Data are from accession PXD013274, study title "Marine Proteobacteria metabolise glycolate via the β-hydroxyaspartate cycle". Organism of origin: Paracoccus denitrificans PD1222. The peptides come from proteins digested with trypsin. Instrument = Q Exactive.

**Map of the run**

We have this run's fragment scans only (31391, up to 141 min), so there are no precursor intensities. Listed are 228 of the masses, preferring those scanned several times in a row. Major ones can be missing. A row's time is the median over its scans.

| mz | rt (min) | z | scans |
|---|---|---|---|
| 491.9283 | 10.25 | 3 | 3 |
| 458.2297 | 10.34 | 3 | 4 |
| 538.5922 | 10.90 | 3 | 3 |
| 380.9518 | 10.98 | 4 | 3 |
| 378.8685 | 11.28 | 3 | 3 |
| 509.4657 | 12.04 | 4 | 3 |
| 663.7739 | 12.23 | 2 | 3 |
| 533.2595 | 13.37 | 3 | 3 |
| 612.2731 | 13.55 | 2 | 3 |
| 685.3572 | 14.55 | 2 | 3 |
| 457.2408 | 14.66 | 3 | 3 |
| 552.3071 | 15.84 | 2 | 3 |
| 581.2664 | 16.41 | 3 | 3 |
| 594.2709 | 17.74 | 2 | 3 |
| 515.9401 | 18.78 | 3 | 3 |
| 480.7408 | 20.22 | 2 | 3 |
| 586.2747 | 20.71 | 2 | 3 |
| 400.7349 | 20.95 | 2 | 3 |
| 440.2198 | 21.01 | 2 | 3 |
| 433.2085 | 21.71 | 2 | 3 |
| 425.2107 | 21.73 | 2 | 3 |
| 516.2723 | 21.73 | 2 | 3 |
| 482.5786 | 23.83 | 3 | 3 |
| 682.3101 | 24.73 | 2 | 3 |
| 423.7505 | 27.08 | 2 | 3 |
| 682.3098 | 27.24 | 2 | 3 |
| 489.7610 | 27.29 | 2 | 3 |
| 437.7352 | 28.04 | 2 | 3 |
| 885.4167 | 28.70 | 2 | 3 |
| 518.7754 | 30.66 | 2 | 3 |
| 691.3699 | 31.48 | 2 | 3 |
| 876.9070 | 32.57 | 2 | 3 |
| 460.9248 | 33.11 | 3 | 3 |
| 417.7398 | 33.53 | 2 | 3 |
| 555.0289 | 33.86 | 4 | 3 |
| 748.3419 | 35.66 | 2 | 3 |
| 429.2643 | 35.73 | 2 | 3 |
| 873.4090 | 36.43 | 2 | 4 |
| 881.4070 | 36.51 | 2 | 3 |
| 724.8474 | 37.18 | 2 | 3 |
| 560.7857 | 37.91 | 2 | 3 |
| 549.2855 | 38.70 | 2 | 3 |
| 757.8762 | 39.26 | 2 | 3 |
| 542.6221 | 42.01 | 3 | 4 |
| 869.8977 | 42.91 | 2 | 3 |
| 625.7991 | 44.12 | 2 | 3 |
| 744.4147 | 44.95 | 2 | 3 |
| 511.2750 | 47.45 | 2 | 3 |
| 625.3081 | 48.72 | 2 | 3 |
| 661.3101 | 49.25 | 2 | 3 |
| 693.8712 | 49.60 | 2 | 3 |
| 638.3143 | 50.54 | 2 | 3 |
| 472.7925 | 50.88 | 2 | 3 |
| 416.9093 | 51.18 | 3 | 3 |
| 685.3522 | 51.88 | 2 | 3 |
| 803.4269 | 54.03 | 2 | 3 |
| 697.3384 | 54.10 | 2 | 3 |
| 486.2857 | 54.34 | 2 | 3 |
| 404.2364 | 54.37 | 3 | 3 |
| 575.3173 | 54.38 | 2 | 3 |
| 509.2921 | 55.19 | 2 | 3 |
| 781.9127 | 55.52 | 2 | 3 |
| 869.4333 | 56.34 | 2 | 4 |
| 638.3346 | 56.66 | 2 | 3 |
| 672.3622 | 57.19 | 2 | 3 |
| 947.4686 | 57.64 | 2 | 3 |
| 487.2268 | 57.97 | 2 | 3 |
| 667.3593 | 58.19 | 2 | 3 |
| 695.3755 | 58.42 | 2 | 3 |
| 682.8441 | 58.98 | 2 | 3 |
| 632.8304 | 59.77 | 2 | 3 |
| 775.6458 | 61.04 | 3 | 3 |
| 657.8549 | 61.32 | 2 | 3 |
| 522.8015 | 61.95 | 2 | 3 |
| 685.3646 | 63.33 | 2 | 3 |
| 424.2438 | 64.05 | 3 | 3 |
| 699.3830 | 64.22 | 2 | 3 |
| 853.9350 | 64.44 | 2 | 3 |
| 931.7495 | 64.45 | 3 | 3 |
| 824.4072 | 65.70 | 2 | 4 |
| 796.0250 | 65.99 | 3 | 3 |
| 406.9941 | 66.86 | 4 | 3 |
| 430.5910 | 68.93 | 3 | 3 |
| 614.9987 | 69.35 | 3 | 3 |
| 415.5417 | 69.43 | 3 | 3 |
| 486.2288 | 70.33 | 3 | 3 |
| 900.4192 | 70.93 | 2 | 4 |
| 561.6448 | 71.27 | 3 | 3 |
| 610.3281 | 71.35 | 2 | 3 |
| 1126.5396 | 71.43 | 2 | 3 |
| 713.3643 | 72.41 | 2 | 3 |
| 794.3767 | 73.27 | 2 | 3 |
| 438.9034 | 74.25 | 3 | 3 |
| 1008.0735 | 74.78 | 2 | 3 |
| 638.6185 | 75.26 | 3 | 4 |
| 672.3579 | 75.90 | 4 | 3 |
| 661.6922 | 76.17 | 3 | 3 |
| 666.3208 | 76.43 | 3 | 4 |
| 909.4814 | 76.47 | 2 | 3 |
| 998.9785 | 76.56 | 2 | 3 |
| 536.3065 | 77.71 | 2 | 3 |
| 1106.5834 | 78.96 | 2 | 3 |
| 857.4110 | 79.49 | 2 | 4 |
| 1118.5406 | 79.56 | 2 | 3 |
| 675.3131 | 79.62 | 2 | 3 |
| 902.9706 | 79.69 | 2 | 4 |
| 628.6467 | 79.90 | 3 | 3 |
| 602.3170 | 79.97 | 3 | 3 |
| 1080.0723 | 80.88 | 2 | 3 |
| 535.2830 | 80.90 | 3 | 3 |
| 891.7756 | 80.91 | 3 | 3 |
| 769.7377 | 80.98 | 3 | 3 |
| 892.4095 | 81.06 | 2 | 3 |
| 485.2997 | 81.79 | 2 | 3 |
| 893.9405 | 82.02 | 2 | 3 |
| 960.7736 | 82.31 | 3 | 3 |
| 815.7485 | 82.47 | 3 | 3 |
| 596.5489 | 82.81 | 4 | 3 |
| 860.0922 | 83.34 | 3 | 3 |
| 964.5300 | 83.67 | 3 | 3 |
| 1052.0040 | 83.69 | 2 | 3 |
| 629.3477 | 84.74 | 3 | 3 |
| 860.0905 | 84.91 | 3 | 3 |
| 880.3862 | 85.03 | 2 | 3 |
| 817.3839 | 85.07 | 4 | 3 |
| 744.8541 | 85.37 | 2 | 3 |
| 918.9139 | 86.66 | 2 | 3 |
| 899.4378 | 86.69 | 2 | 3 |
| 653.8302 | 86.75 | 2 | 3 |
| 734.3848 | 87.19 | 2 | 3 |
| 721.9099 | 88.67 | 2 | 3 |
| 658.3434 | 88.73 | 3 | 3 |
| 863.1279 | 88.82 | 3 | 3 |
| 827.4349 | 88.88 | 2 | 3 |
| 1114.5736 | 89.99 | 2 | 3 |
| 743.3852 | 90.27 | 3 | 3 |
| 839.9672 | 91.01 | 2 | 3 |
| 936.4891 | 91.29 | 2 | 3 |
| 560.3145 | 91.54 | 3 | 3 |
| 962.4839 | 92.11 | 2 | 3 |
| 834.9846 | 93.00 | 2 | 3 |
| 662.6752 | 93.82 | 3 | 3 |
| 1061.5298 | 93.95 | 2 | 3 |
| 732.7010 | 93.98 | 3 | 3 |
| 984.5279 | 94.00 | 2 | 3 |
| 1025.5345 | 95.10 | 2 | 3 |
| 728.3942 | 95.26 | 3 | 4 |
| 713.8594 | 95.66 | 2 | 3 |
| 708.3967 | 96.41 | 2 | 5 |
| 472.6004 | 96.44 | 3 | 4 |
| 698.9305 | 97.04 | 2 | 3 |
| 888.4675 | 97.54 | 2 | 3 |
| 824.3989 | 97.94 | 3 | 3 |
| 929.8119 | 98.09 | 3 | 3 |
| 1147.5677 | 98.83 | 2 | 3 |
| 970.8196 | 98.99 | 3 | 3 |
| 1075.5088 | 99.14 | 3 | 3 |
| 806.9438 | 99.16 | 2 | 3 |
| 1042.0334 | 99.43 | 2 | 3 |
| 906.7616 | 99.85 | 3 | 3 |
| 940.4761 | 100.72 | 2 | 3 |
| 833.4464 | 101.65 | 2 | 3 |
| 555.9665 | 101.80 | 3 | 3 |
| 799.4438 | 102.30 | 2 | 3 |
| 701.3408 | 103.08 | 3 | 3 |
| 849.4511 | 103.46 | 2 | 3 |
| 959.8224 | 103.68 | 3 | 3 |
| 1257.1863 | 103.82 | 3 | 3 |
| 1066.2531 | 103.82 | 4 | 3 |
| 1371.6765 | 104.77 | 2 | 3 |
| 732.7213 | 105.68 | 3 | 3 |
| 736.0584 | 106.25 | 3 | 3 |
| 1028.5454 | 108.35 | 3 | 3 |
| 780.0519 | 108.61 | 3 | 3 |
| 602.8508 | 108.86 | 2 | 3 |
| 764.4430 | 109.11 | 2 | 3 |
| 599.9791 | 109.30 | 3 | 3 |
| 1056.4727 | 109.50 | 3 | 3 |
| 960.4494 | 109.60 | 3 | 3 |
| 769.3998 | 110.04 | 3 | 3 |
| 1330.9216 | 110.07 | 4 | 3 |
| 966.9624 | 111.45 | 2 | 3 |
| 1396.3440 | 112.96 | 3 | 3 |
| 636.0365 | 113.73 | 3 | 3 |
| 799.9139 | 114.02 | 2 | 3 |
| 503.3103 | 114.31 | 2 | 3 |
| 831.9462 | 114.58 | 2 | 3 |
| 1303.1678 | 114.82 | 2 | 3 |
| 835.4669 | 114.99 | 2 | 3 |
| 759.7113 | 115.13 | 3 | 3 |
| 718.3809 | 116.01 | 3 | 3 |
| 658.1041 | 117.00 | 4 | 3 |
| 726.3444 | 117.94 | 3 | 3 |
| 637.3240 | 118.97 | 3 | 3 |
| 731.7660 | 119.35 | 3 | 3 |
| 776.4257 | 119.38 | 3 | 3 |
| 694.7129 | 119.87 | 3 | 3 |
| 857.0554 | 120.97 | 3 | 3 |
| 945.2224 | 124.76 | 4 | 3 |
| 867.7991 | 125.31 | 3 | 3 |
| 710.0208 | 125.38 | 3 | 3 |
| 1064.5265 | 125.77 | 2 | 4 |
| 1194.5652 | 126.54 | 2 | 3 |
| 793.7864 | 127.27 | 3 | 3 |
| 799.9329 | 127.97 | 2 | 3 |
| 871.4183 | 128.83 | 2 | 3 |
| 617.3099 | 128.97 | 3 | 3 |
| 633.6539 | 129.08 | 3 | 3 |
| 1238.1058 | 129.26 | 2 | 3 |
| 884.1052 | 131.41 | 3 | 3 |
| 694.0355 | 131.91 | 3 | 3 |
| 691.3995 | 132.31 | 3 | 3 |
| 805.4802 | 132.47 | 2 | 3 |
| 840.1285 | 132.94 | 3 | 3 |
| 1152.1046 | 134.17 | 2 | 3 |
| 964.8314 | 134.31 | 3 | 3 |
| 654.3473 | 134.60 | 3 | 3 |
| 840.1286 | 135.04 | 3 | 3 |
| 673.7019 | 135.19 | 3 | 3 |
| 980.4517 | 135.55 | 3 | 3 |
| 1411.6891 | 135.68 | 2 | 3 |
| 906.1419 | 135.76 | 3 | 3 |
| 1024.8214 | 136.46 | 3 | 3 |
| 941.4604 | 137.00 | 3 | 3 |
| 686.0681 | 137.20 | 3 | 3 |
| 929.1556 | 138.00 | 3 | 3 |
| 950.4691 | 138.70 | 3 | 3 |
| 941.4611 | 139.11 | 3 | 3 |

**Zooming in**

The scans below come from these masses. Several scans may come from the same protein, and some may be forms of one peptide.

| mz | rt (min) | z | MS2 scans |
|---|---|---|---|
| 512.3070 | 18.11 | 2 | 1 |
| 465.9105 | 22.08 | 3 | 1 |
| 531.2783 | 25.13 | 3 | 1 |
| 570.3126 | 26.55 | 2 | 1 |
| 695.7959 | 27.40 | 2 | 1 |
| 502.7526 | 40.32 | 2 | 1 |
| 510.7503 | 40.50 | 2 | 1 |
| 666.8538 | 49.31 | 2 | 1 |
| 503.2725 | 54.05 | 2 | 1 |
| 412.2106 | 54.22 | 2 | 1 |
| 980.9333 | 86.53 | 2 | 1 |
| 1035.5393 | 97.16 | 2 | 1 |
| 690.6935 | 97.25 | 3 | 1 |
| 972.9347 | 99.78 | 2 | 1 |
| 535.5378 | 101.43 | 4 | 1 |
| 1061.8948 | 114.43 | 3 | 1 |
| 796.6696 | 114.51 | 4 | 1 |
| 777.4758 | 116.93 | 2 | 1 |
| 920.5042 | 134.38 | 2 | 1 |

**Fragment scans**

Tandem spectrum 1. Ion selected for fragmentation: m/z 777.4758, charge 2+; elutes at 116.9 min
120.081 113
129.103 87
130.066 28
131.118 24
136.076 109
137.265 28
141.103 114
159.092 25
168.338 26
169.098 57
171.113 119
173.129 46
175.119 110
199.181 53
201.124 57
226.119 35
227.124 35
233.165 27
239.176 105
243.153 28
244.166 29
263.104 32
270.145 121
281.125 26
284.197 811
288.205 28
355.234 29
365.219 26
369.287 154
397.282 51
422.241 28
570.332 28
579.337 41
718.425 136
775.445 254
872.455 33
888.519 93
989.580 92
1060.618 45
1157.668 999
Peak annotations:
- 1157.668: y11+
- 284.197: b3+
- 775.445: y7+
- 369.287: a4+
- 718.425: y6+
- 270.145: internal-PAT
- 171.113: b2+
- 141.103: internal-PA-CO
- 175.119: y1+
- 136.076: Imm-Y
- 989.580: y9+
- 169.098: internal-PA
- 397.282: b4+
- 1060.618: y10+
- 579.337: y11++
- 570.332: y11-H2O++
Match: LGLIPATIGPYVLAR, probability 99%

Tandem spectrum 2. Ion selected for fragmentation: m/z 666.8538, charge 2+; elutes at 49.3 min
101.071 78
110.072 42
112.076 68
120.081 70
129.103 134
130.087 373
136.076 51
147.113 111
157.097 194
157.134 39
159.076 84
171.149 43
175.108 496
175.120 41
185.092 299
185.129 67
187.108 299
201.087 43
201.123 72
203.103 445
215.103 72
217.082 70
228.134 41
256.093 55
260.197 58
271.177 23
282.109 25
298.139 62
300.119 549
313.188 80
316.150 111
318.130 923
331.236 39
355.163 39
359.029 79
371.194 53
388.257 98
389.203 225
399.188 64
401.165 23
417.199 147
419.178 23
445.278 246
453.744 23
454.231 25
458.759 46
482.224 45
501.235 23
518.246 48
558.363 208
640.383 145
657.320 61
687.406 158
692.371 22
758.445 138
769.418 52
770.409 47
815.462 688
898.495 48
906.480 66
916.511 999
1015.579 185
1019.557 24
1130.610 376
Peak annotations:
- 916.511: y10+
- 318.130: b3+
- 815.462: y9+
- 300.119: b3-H2O+
- 175.108: a2+
- 203.103: b2+
- 1130.610: y12+
- 130.087: y1-NH3+
- 185.092: b2-H2O+
- 187.108: internal-DV-CO
- 445.278: y5+
- 389.203: a4+
- 558.363: y6+
- 1015.579: y11+
- 687.406: y7+
- 417.199: b4+
- 758.445: y8+
- 129.103: y1-H2O+
- 316.150: internal-TDV
- 147.113: y1+
- 388.257: y4+
- 159.076: internal-TG
- 201.123: internal-VT
- 215.103: internal-DV
- 217.082: internal-TD
- 185.129: internal-AL
- 399.188: b4-H2O+
- 298.139: internal-TDV-H2O
- 260.197: y2+
- 371.194: internal-GAEL
- 518.246: b5+
- 898.495: y10-H2O+
- 458.759: y10++
- 201.087: internal-AE
- 228.134: internal-LGG
- 157.134: internal-AL-CO
- 331.236: y3+
Match: TTDVTGAELGGALK, probability 99%

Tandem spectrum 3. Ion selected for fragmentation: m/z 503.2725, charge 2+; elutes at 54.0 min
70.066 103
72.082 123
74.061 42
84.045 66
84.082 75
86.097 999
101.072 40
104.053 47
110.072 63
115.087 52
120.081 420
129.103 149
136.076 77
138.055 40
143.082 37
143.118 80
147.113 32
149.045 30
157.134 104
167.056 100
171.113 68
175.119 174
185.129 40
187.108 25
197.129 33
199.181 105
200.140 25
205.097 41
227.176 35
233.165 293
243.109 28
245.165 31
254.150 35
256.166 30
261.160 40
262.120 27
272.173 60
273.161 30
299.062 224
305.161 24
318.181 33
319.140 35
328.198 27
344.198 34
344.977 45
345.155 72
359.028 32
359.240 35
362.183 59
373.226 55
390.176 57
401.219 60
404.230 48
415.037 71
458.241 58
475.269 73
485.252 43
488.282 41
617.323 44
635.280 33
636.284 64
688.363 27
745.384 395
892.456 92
Peak annotations:
- 86.097: Imm-L/I
- 120.081: Imm-F
- 745.384: y7+
- 233.165: a2+
- 175.119: y1+
- 157.134: internal-AL-CO
- 892.456: y8+
- 84.045: Imm-E-H2O
- 617.323: y5+
- 205.097: internal-FG
- 488.282: y4+
- 185.129: internal-AL
- 261.160: b2+
- 359.240: y3+
- 318.181: b3+
- 688.363: y6+
Match: LFGAEEALR, probability 99%

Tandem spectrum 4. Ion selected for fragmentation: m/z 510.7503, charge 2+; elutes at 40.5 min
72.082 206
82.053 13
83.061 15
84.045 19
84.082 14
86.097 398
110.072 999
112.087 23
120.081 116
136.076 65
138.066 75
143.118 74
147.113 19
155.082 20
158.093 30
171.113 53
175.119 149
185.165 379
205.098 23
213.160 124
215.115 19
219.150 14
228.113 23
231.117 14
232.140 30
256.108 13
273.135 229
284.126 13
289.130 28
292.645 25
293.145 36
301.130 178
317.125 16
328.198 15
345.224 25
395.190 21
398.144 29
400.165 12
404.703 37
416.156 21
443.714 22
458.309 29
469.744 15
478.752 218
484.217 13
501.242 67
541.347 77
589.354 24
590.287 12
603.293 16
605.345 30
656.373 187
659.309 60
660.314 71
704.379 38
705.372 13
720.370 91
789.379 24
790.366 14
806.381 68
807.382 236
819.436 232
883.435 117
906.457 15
Peak annotations:
- 110.072: Imm-H
- 86.097: Imm-L/I
- 819.436: y7-CH4SO+
- 273.135: a2+
- 478.752: p-CH4SO++
- 656.373: y6-CH4SO+
- 301.130: b2+
- 175.119: y1+
- 883.435: y7+
- 720.370: y6+
- 541.347: y5-CH4SO+
- 143.118: internal-LG-CO
- 136.076: Imm-Y
- 171.113: internal-LG
- 232.140: y2+
- 605.345: y5+
- 158.093: y1-NH3+
- 458.309: y4+
- 398.144: b3-H2O+
- 345.224: y3+
- 112.087: Imm-R-NH3
- 416.156: b3+
- 215.115: y2-NH3+
- 328.198: y3-NH3+
Match: HYDM[+15.9949]LLGR, probability 99%

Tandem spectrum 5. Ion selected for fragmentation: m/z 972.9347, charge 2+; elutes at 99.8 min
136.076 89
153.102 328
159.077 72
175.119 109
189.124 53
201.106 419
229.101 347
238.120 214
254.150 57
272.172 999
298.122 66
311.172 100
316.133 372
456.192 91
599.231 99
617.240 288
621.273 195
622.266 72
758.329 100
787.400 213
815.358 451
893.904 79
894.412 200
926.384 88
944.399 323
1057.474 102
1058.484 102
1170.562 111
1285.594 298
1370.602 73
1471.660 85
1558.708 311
Peak annotations:
- 815.358: y8+
- 316.133: internal-PMS
- 944.399: y9+
- 1558.708: y14+
- 1285.594: y12+
- 617.240: internal-PMSWD
- 238.120: b3-H2O+
- 621.273: y6+
- 1170.562: y11+
- 1058.484: y10+ isotope
- 1057.474: y10+
- 758.329: y7+
- 456.192: b5-H2O+
- 926.384: y9-H2O+
- 1471.660: y13+
- 893.904: y16++
- 159.077: b2+
- 298.122: internal-PMS-H2O
- 189.124: y2+
Match: GTPMSWDLLEGHSDTEGI, probability 99%

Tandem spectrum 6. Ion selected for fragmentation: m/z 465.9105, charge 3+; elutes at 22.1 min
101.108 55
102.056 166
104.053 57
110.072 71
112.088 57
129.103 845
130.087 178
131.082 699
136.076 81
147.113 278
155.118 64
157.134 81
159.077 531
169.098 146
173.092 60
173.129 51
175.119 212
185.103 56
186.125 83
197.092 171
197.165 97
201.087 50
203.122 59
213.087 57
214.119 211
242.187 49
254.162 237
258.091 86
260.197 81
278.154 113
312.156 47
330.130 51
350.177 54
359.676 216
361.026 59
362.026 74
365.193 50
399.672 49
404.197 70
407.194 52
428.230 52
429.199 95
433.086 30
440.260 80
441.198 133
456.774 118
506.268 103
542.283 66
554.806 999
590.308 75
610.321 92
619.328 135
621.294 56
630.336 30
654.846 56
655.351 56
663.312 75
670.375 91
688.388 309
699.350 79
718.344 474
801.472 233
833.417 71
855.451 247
Peak annotations:
- 554.806: y10++
- 131.082: a2+
- 159.077: b2+
- 855.451: y8+
- 254.162: internal-PR
- 359.676: b7-NH3++
- 175.119: y1+
- 102.056: Imm-E
- 169.098: internal-PA
- 619.328: y11++
- 610.321: y11-H2O++
- 590.308: y5+
- 173.092: internal-AE-CO
- 104.053: Imm-M
- 112.088: Imm-R-NH3
- 621.294: b6-NH3+
- 655.351: y12++ isotope
- 654.846: y12++
- 428.230: y8++
- 201.087: internal-AE
Match: SAEPRPPAGQMVR, probability 99%

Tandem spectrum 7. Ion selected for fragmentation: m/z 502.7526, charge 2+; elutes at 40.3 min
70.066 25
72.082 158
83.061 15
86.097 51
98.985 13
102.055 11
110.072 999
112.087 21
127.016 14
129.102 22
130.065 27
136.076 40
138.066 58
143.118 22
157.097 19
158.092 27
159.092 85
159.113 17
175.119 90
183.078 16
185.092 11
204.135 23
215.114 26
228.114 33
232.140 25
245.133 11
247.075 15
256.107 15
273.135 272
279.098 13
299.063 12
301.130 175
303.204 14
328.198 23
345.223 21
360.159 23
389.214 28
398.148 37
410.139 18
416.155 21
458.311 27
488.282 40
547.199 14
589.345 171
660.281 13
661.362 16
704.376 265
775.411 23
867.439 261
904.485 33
Compared with scan 4, this peptide measures about 16.00 Da lighter. Shared peaks include that scan's b2+, b3+, y1+, y2+, y3+ and y4+. Moved by the same mass: that scan's y5+ to 589.345, y6+ to 704.376, y7+ to 867.439.
Peak annotations:
- 110.072: Imm-H
- 273.135: a2+
- 704.376: y6+
- 867.439: y7+
- 301.130: b2+
- 589.345: y5+
- 175.119: y1+
- 86.097: Imm-L/I
- 136.076: Imm-Y
- 398.148: b3-H2O+
- 158.092: y1-NH3+
- 458.311: y4+
- 215.114: y2-NH3+
- 232.140: y2+
- 328.198: y3-NH3+
- 360.159: internal-DML
- 112.087: Imm-R-NH3
- 416.155: b3+
- 345.223: y3+
- 410.139: internal-YDM
- 247.075: internal-DM
- 547.199: b4+
- 660.281: b5+
- 279.098: internal-YD
- 245.133: internal-ML
Match: HYDMLLGR, probability 99%

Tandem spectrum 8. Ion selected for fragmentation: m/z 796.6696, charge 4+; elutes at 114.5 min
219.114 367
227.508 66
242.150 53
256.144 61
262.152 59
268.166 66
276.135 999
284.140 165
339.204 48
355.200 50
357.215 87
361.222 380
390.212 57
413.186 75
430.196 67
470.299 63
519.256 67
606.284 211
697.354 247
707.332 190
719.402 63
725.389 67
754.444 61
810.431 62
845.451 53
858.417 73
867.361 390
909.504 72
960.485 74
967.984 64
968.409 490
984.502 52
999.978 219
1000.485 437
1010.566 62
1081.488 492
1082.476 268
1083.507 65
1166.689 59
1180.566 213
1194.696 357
Peak annotations:
- 1081.488: y9+
- 968.409: y8+
- 867.361: y7+
- 1194.696: b12+
- 1180.566: y10+
- 606.284: y5+
- 707.332: y6+
- 357.215: b4+
- 519.256: y4+
- 268.166: b3-H2O+
- 470.299: b5+
- 754.444: b8+
- 1166.689: a12+
- 262.152: y2+
- 390.212: y3+
- 242.150: internal-ALG
- 355.200: internal-PGLS
- 339.204: b4-H2O+
Match: LATALGARPETLPGLSGLGDLVLTC[+57.0215]TSEQSR, probability 90%

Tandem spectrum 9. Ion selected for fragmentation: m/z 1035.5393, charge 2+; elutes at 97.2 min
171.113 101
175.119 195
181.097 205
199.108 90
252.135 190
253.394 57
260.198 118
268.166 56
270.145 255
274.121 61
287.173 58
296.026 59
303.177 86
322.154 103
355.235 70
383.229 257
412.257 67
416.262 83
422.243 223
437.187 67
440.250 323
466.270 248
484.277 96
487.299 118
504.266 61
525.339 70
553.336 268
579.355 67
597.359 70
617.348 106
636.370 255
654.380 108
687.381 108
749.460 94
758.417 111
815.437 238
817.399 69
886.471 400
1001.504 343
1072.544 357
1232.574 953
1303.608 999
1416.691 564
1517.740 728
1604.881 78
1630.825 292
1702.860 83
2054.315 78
Peak annotations:
- 1303.608: y13+
- 1232.574: y12+
- 1517.740: y15+
- 1416.691: y14+
- 886.471: y9+
- 1072.544: y11+
- 1001.504: y10+
- 440.250: b5+
- 1630.825: y16+
- 553.336: b6+
- 383.229: internal-LPTA
- 270.145: internal-PTA
- 636.370: b7-H2O+
- 815.437: y8+
- 422.243: b5-H2O+
- 181.097: internal-PT-H2O
- 175.119: y1+
- 252.135: internal-PTA-H2O
- 487.299: y4+
- 758.417: y7+
- 687.381: y6+
- 654.380: b7+
- 171.113: b2+
- 484.277: internal-PTALT
- 749.460: b8-H2O+
- 199.108: internal-PT
- 303.177: y2+
- 416.262: y3+
- 597.359: internal-PTALTL
- 525.339: a6+
- 412.257: a5+
- 268.166: b3+
Match: GLPTALTLAC[+57.0215]ADAGAAEALQR, probability 99%

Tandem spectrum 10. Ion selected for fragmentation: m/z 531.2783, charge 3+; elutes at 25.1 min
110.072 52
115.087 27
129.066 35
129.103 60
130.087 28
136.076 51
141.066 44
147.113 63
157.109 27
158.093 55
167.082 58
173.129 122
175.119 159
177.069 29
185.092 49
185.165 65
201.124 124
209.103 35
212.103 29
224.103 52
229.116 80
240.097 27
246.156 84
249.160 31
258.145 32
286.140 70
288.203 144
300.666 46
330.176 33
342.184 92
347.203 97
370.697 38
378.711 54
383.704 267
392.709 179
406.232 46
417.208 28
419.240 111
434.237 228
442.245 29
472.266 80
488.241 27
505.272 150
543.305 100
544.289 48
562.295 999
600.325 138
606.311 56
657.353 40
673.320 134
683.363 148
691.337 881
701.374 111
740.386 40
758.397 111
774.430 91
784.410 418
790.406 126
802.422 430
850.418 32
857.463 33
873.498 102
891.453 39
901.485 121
Peak annotations:
- 562.295: y6+
- 691.337: y7+
- 802.422: b8+
- 784.410: b8-H2O+
- 434.237: y4+
- 392.709: b8-H2O++
- 175.119: y1+
- 505.272: y5+
- 683.363: b7-H2O+
- 600.325: b6+
- 673.320: y7-H2O+
- 790.406: y8+
- 201.124: internal-TV
- 173.129: internal-TV-CO
- 901.485: b9+
- 701.374: b7+
- 873.498: a9+
- 543.305: b5+
- 347.203: y3+
- 342.184: b7-H2O++
- 774.430: a8+
- 246.156: y2+
- 472.266: b4+
- 286.140: internal-VEG
- 158.093: y1-NH3+
- 300.666: b6++
- 891.453: y9+
- 129.066: internal-AG
- 330.176: y3-NH3+
- 442.245: b9-H2O++
- 417.208: y4-NH3+
- 157.109: y1-H2O+
Match: RPFAAGTTVEGASTAR, probability 99%

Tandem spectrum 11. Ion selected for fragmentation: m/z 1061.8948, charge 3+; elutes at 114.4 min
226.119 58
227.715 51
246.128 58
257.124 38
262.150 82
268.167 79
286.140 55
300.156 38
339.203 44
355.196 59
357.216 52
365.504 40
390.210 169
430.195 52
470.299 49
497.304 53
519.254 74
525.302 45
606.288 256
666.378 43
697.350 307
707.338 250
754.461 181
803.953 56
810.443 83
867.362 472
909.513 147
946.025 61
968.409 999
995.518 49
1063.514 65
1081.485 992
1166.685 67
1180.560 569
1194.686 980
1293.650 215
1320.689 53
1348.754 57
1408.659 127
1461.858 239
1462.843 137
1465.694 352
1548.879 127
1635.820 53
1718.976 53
Same neutral mass as scan 8, at another charge and at about the same time. Recurring here: scan 8's y3+, y4+, y5+, y6+, y7+, y8+, y9+ and y10+.
Peak annotations:
- 968.409: y8+
- 1081.485: y9+
- 1194.686: b12+
- 1180.560: y10+
- 867.362: y7+
- 1465.694: y13+
- 606.288: y5+
- 707.338: y6+
- 1461.858: b15+
- 1293.650: y11+
- 754.461: b8+
- 390.210: y3+
- 1408.659: y12+
- 1548.879: b16+
- 262.150: y2+
- 268.167: b3-H2O+
- 519.254: y4+
- 1166.685: a12+
- 946.025: b20++
- 355.196: internal-PGLS
- 1348.754: b14+
- 286.140: internal-LGD
- 1635.820: y15+
- 1320.689: y25-NH3++
- 1718.976: b18+
- 357.216: b4+
- 470.299: b5+
- 995.518: y19++
- 525.302: internal-PGLSGL
- 339.203: b4-H2O+
- 666.378: b14-NH3++
Match: LATALGARPETLPGLSGLGDLVLTC[+57.0215]TSEQSR, probability 99%

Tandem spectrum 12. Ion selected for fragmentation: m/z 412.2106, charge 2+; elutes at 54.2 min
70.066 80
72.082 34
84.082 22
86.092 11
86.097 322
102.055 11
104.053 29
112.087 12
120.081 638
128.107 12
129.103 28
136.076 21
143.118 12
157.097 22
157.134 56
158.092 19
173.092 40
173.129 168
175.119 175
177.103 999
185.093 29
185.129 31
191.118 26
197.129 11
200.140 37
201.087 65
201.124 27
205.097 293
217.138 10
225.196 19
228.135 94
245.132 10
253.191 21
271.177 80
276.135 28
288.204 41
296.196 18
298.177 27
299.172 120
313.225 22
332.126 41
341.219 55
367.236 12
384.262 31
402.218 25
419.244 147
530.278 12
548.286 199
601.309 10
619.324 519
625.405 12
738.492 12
Peak annotations:
- 177.103: a2+
- 120.081: Imm-F
- 619.324: y5+
- 86.097: Imm-L/I
- 205.097: b2+
- 548.286: y4+
- 175.119: y1+
- 419.244: y3+
- 271.177: y2-NH3+
- 201.087: internal-AE
- 332.126: internal-AEM
- 288.204: y2+
- 173.092: internal-AE-CO
- 104.053: Imm-M
- 276.135: b3+
- 402.218: y3-NH3+
- 158.092: y1-NH3+
- 112.087: Imm-R-NH3
- 530.278: y4-H2O+
- 102.055: Imm-E
- 601.309: y5-H2O+
- 245.132: internal-ML
- 217.138: internal-ML-CO
Match: GFAEMLR, probability 99%

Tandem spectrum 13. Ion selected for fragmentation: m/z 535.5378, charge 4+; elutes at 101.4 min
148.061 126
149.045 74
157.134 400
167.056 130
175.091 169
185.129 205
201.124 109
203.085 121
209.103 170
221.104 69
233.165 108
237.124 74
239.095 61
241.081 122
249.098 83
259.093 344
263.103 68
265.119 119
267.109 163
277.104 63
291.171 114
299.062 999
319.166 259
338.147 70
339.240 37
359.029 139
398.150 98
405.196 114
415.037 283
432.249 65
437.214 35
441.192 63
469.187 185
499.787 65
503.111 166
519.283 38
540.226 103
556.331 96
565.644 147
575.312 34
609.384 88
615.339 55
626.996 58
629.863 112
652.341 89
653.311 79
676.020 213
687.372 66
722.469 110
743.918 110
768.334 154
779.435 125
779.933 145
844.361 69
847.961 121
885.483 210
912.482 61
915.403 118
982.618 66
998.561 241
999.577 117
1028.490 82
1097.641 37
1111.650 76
Peak annotations:
- 157.134: a2+
- 259.093: y2-H2O+
- 998.561: y8+
- 676.020: y17+++
- 885.483: y7+
- 185.129: b2+
- 469.187: internal-AMEH
- 565.644: y14+++
- 779.933: y13++ isotope
- 148.061: y1+
- 779.435: y13++
- 847.961: y14++
- 405.196: y3+
- 629.863: y10++
- 743.918: y12++
- 398.150: internal-MEH
- 556.331: y9++
- 652.341: y16+++
- 1028.490: b9+
- 653.311: b6+
- 1111.650: y9+
- 338.147: internal-EHA
- 687.372: y11++
- 499.787: y8++
- 277.104: y2+
- 912.482: y15++
- 615.339: y5+
- 339.240: internal-PLK
- 437.214: internal-HALD
Match: IAMEHALDFLLNRPLKEE, probability 99%

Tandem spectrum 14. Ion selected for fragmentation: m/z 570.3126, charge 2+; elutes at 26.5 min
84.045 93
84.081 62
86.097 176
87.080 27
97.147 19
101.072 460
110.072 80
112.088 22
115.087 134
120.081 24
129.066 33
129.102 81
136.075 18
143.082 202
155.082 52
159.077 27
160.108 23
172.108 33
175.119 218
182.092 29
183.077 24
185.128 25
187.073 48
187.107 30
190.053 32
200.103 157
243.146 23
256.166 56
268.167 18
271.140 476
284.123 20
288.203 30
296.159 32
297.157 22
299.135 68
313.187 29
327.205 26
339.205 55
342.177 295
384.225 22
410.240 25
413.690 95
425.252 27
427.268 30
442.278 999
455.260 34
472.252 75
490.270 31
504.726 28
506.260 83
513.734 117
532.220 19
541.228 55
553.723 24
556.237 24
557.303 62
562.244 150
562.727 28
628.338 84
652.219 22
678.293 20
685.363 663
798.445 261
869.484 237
Peak annotations:
- 442.278: y4+
- 685.363: y7+
- 271.140: b3+
- 101.072: Imm-Q
- 342.177: b4+
- 798.445: y8+
- 869.484: y9+
- 175.119: y1+
- 143.082: b2+
- 86.097: Imm-L/I
- 200.103: internal-AQ
- 115.087: a2+
- 84.045: Imm-Q-NH3
- 628.338: y6+
- 557.303: y5+
- 187.073: internal-AD
- 455.260: b5+
- 129.066: internal-GA
- 172.108: internal-AQ-CO
- 490.270: y10-H2O++
- 427.268: a5+
- 313.187: internal-QAL
- 159.077: internal-AD-CO
- 425.252: y4-NH3+
- 185.128: internal-AL
- 243.146: a3+
- 112.088: Imm-R-NH3
- 384.225: internal-AQAL
- 284.123: internal-ADP
- 268.167: internal-PAV
Match: AAQALGADPAVR, probability 99%

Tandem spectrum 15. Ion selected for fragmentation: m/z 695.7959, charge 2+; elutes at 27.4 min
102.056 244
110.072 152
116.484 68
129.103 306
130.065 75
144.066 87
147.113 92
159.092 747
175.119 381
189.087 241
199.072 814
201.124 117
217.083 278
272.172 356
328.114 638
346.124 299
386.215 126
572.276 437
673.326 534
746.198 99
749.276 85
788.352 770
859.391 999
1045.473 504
Peak annotations:
- 859.391: y8+
- 199.072: b2-H2O+
- 788.352: y7+
- 159.092: Imm-W
- 328.114: b3-H2O+
- 673.326: y6+
- 1045.473: y9+
- 572.276: y5+
- 175.119: y1+
- 272.172: y2+
- 346.124: b3+
- 217.083: b2+
- 102.056: Imm-E
- 189.087: a2+
- 386.215: y3+
Match: DTEWADTGENPR, probability 99%

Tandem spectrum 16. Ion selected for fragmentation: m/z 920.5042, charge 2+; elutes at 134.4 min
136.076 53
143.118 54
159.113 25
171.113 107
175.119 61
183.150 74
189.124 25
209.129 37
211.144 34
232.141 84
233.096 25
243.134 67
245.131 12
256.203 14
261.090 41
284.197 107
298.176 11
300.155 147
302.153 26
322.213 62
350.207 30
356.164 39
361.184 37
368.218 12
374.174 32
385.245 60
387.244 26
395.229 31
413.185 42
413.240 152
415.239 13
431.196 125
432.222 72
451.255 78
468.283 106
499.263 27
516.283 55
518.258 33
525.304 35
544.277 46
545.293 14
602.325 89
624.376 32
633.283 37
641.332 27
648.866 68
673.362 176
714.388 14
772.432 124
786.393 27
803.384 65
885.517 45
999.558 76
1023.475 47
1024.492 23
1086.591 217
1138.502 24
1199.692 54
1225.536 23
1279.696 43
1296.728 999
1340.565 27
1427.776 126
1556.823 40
Peak annotations:
- 1296.728: y13+
- 1086.591: y11+
- 673.362: y7+
- 413.240: b4+
- 300.155: internal-GIE
- 1427.776: y14+
- 431.196: internal-GIEM
- 772.432: y8+
- 171.113: b2+
- 284.197: b3+
- 602.325: y6+
- 232.141: y2+
- 999.558: y10+
- 183.150: internal-PI-CO
- 432.222: y4+
- 648.866: y13++
- 243.134: internal-IE
- 175.119: y1+
- 385.245: a4+
- 516.283: a5+
- 143.118: a2+
- 544.277: b5+
- 885.517: y9+
- 1279.696: y13-NH3+
- 261.090: internal-EM
- 1556.823: y15+
- 356.164: internal-IEM-H2O
- 361.184: y3+
- 525.304: internal-PISNL
- 211.144: internal-PI
- 374.174: internal-IEM
- 624.376: internal-PISNLV
- 395.229: b4-H2O+
- 641.332: b6+
- 233.096: internal-EM-CO
- 714.388: y14++
- 256.203: a3+
- 298.176: internal-PIS
Match: LGIEMPISNLVAGLAEGR, probability 99%

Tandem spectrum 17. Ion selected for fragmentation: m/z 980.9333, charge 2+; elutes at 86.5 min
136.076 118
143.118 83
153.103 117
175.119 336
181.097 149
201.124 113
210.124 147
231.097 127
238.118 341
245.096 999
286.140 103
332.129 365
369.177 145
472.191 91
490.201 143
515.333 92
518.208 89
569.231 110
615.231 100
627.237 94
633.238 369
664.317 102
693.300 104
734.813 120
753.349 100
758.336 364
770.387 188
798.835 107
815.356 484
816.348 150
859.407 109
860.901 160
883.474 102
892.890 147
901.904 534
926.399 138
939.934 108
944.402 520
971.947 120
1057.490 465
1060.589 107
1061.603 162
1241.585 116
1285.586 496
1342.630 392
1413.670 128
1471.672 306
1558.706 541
Relative to scan 5, this peptide measures about 16.00 Da heavier. The peaks in common include scan 5's y7+, y8+, y9+, y10+, y12+, y13+ and y14+. Moved by the same mass, divided by the ion's charge: scan 5's y16++ to 901.904.
Peak annotations:
- 245.096: internal-PM[+15.9949]
- 1558.706: y14+
- 901.904: y16++
- 944.402: y9+
- 1285.586: y12+
- 815.356: y8+
- 1057.490: y10+
- 633.238: internal-PM[+15.9949]SWD
- 332.129: internal-PM[+15.9949]S
- 758.336: y7+
- 238.118: b3-H2O+
- 1471.672: y13+
- 892.890: y16-H2O++
- 490.201: b5+
- 926.399: y9-H2O+
- 231.097: internal-TE
- 971.947: p-H2O++
- 472.191: b5-H2O+
- 518.208: internal-PM[+15.9949]SW
Match: GTPM[+15.9949]SWDLLEGHSDTEGI, probability 90%

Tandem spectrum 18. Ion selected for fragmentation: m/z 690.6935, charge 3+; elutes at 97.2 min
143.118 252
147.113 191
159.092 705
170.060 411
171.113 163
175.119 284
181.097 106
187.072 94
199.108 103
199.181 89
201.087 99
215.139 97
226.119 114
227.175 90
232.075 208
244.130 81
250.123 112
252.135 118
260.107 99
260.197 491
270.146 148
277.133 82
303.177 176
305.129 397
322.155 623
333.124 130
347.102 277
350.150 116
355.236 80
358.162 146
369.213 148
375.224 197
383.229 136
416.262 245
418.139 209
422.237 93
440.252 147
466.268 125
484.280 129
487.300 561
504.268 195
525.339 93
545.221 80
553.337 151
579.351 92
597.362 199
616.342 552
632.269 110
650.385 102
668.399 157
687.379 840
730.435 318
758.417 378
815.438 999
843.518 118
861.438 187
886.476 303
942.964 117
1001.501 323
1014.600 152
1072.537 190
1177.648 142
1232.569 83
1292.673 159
The same neutral mass as scan 9, at another charge and at about the same time. Shared peaks include that scan's y4+, y6+, y7+, y8+, y9+, y10+, y11+ and y12+.
Peak annotations:
- 815.438: y8+
- 687.379: y6+
- 487.300: y4+
- 616.342: y5+
- 758.417: y7+
- 1001.501: y10+
- 886.476: y9+
- 175.119: y1+
- 347.102: internal-C[+57.0215]AD
- 143.118: a2+
- 416.262: y3+
- 418.139: internal-AC[+57.0215]AD
- 232.075: internal-AC[+57.0215]
- 597.362: internal-PTALTL
- 1072.537: y11+
- 303.177: y2+
- 171.113: b2+
- 553.337: b6+
- 369.213: b4+
- 270.146: internal-PTA
- 440.252: b5+
- 383.229: internal-LPTA
- 484.280: internal-PTALT
- 252.135: internal-PTA-H2O
- 181.097: internal-PT-H2O
- 199.108: internal-PT
- 201.087: internal-AE
- 215.139: internal-LT
- 187.072: internal-AD
- 525.339: a6+
- 422.237: b5-H2O+
- 1232.569: y12+
Match: GLPTALTLAC[+57.0215]ADAGAAEALQR, probability 99%
Apparently also in the isolation window: WYADDKDYGNLLLEDLK (3+, m/z 691.00): y1+ 147.113, y2+ 260.197, b2+ 350.150, y3+ 375.224, y4+ 504.268, y6+ 730.435, y7+ 843.518, y10+ 1177.648, y11+ 1292.673

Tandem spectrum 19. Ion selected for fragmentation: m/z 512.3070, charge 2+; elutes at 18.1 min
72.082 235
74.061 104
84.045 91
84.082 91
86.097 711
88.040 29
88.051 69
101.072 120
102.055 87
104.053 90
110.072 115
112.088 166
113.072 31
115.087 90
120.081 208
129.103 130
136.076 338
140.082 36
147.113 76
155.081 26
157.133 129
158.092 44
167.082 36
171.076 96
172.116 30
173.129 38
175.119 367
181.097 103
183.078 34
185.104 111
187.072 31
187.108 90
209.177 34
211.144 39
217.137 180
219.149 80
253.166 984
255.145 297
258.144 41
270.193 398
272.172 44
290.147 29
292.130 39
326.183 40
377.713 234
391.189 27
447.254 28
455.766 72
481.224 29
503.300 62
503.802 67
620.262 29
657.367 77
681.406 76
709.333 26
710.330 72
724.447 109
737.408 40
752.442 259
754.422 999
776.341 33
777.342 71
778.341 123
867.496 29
Peak annotations:
- 754.422: y8+
- 253.166: b2-NH3+
- 86.097: Imm-L/I
- 270.193: b2+
- 175.119: y1+
- 255.145: y2-NH3+
- 752.442: b8+
- 377.713: y8++
- 112.088: Imm-R-NH3
- 724.447: a8+
- 657.367: y7+
- 681.406: b7+
- 455.766: y9++
- 503.802: p-H2O++ isotope
- 503.300: p-H2O++
- 272.172: y2+
- 158.092: y1-NH3+
- 258.144: internal-SGL
- 326.183: y3-NH3+
- 447.254: y9-NH3++
- 155.081: internal-PG
Match: IRPGSGLAPR, probability 99%

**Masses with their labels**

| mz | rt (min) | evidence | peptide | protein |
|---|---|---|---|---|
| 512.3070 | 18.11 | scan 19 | IRPGSGLAPR | N-acetylneuraminate synthase (A1B7Y2) |
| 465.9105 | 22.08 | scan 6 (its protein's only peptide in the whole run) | SAEPRPPAGQMVR | TRAP transporter large permease protein (A1BB84) (rests on one peptide) |
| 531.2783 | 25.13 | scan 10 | RPFAAGTTVEGASTAR | gpsA |
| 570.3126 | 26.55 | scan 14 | AAQALGADPAVR | Methylglutaconyl-CoA hydratase (A1B865) |
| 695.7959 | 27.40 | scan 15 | DTEWADTGENPR | gpsA |
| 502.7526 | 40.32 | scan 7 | HYDMLLGR | N-acetylneuraminate synthase (A1B7Y2) |
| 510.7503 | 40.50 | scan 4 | HYDM[+15.9949]LLGR | N-acetylneuraminate synthase (A1B7Y2) |
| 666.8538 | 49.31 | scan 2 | TTDVTGAELGGALK | gpsA |
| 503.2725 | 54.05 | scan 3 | LFGAEEALR | Methylglutaconyl-CoA hydratase (A1B865) |
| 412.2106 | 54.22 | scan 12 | GFAEMLR | gpsA |
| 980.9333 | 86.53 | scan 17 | GTPM[+15.9949]SWDLLEGHSDTEGI | N-acetylneuraminate synthase (A1B7Y2) |
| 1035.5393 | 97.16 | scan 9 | GLPTALTLAC[+57.0215]ADAGAAEALQR | gpsA |
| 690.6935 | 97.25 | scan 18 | GLPTALTLAC[+57.0215]ADAGAAEALQR | gpsA |
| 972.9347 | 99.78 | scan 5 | GTPMSWDLLEGHSDTEGI | N-acetylneuraminate synthase (A1B7Y2) |
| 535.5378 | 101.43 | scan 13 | IAMEHALDFLLNRPLKEE | gpsA |
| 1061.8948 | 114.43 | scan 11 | LATALGARPETLPGLSGLGDLVLTC[+57.0215]TSEQSR | gpsA |
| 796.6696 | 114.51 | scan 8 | LATALGARPETLPGLSGLGDLVLTC[+57.0215]TSEQSR | gpsA |
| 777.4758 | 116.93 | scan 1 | LGLIPATIGPYVLAR | Methylglutaconyl-CoA hydratase (A1B865) |
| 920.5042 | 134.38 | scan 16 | LGIEMPISNLVAGLAEGR | gpsA |

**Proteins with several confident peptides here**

- Scans 1, 3 and 14: 3 peptides of Methylglutaconyl-CoA hydratase (Pden_3642, A1B865). These scans cover residues 38-49, 138-152 and 167-175 of its 260 residues.
- Scans 2, 8, 9, 10, 11, 12, 13, 15, 16 and 18: 8 peptides of Glycerol-3-phosphate dehydrogenase [NAD(P)+] (gpsA, A1B3J7). These scans cover residues 31-42, 134-154, 166-179, 206-243, 255-270 and 279-314 of its 314 residues.
- Scans 4, 5, 7, 17 and 19: 3 peptides of N-acetylneuraminate synthase (Pden_3556, A1B7Y2). These scans cover residues 315-332 and 341-358 of its 358 residues.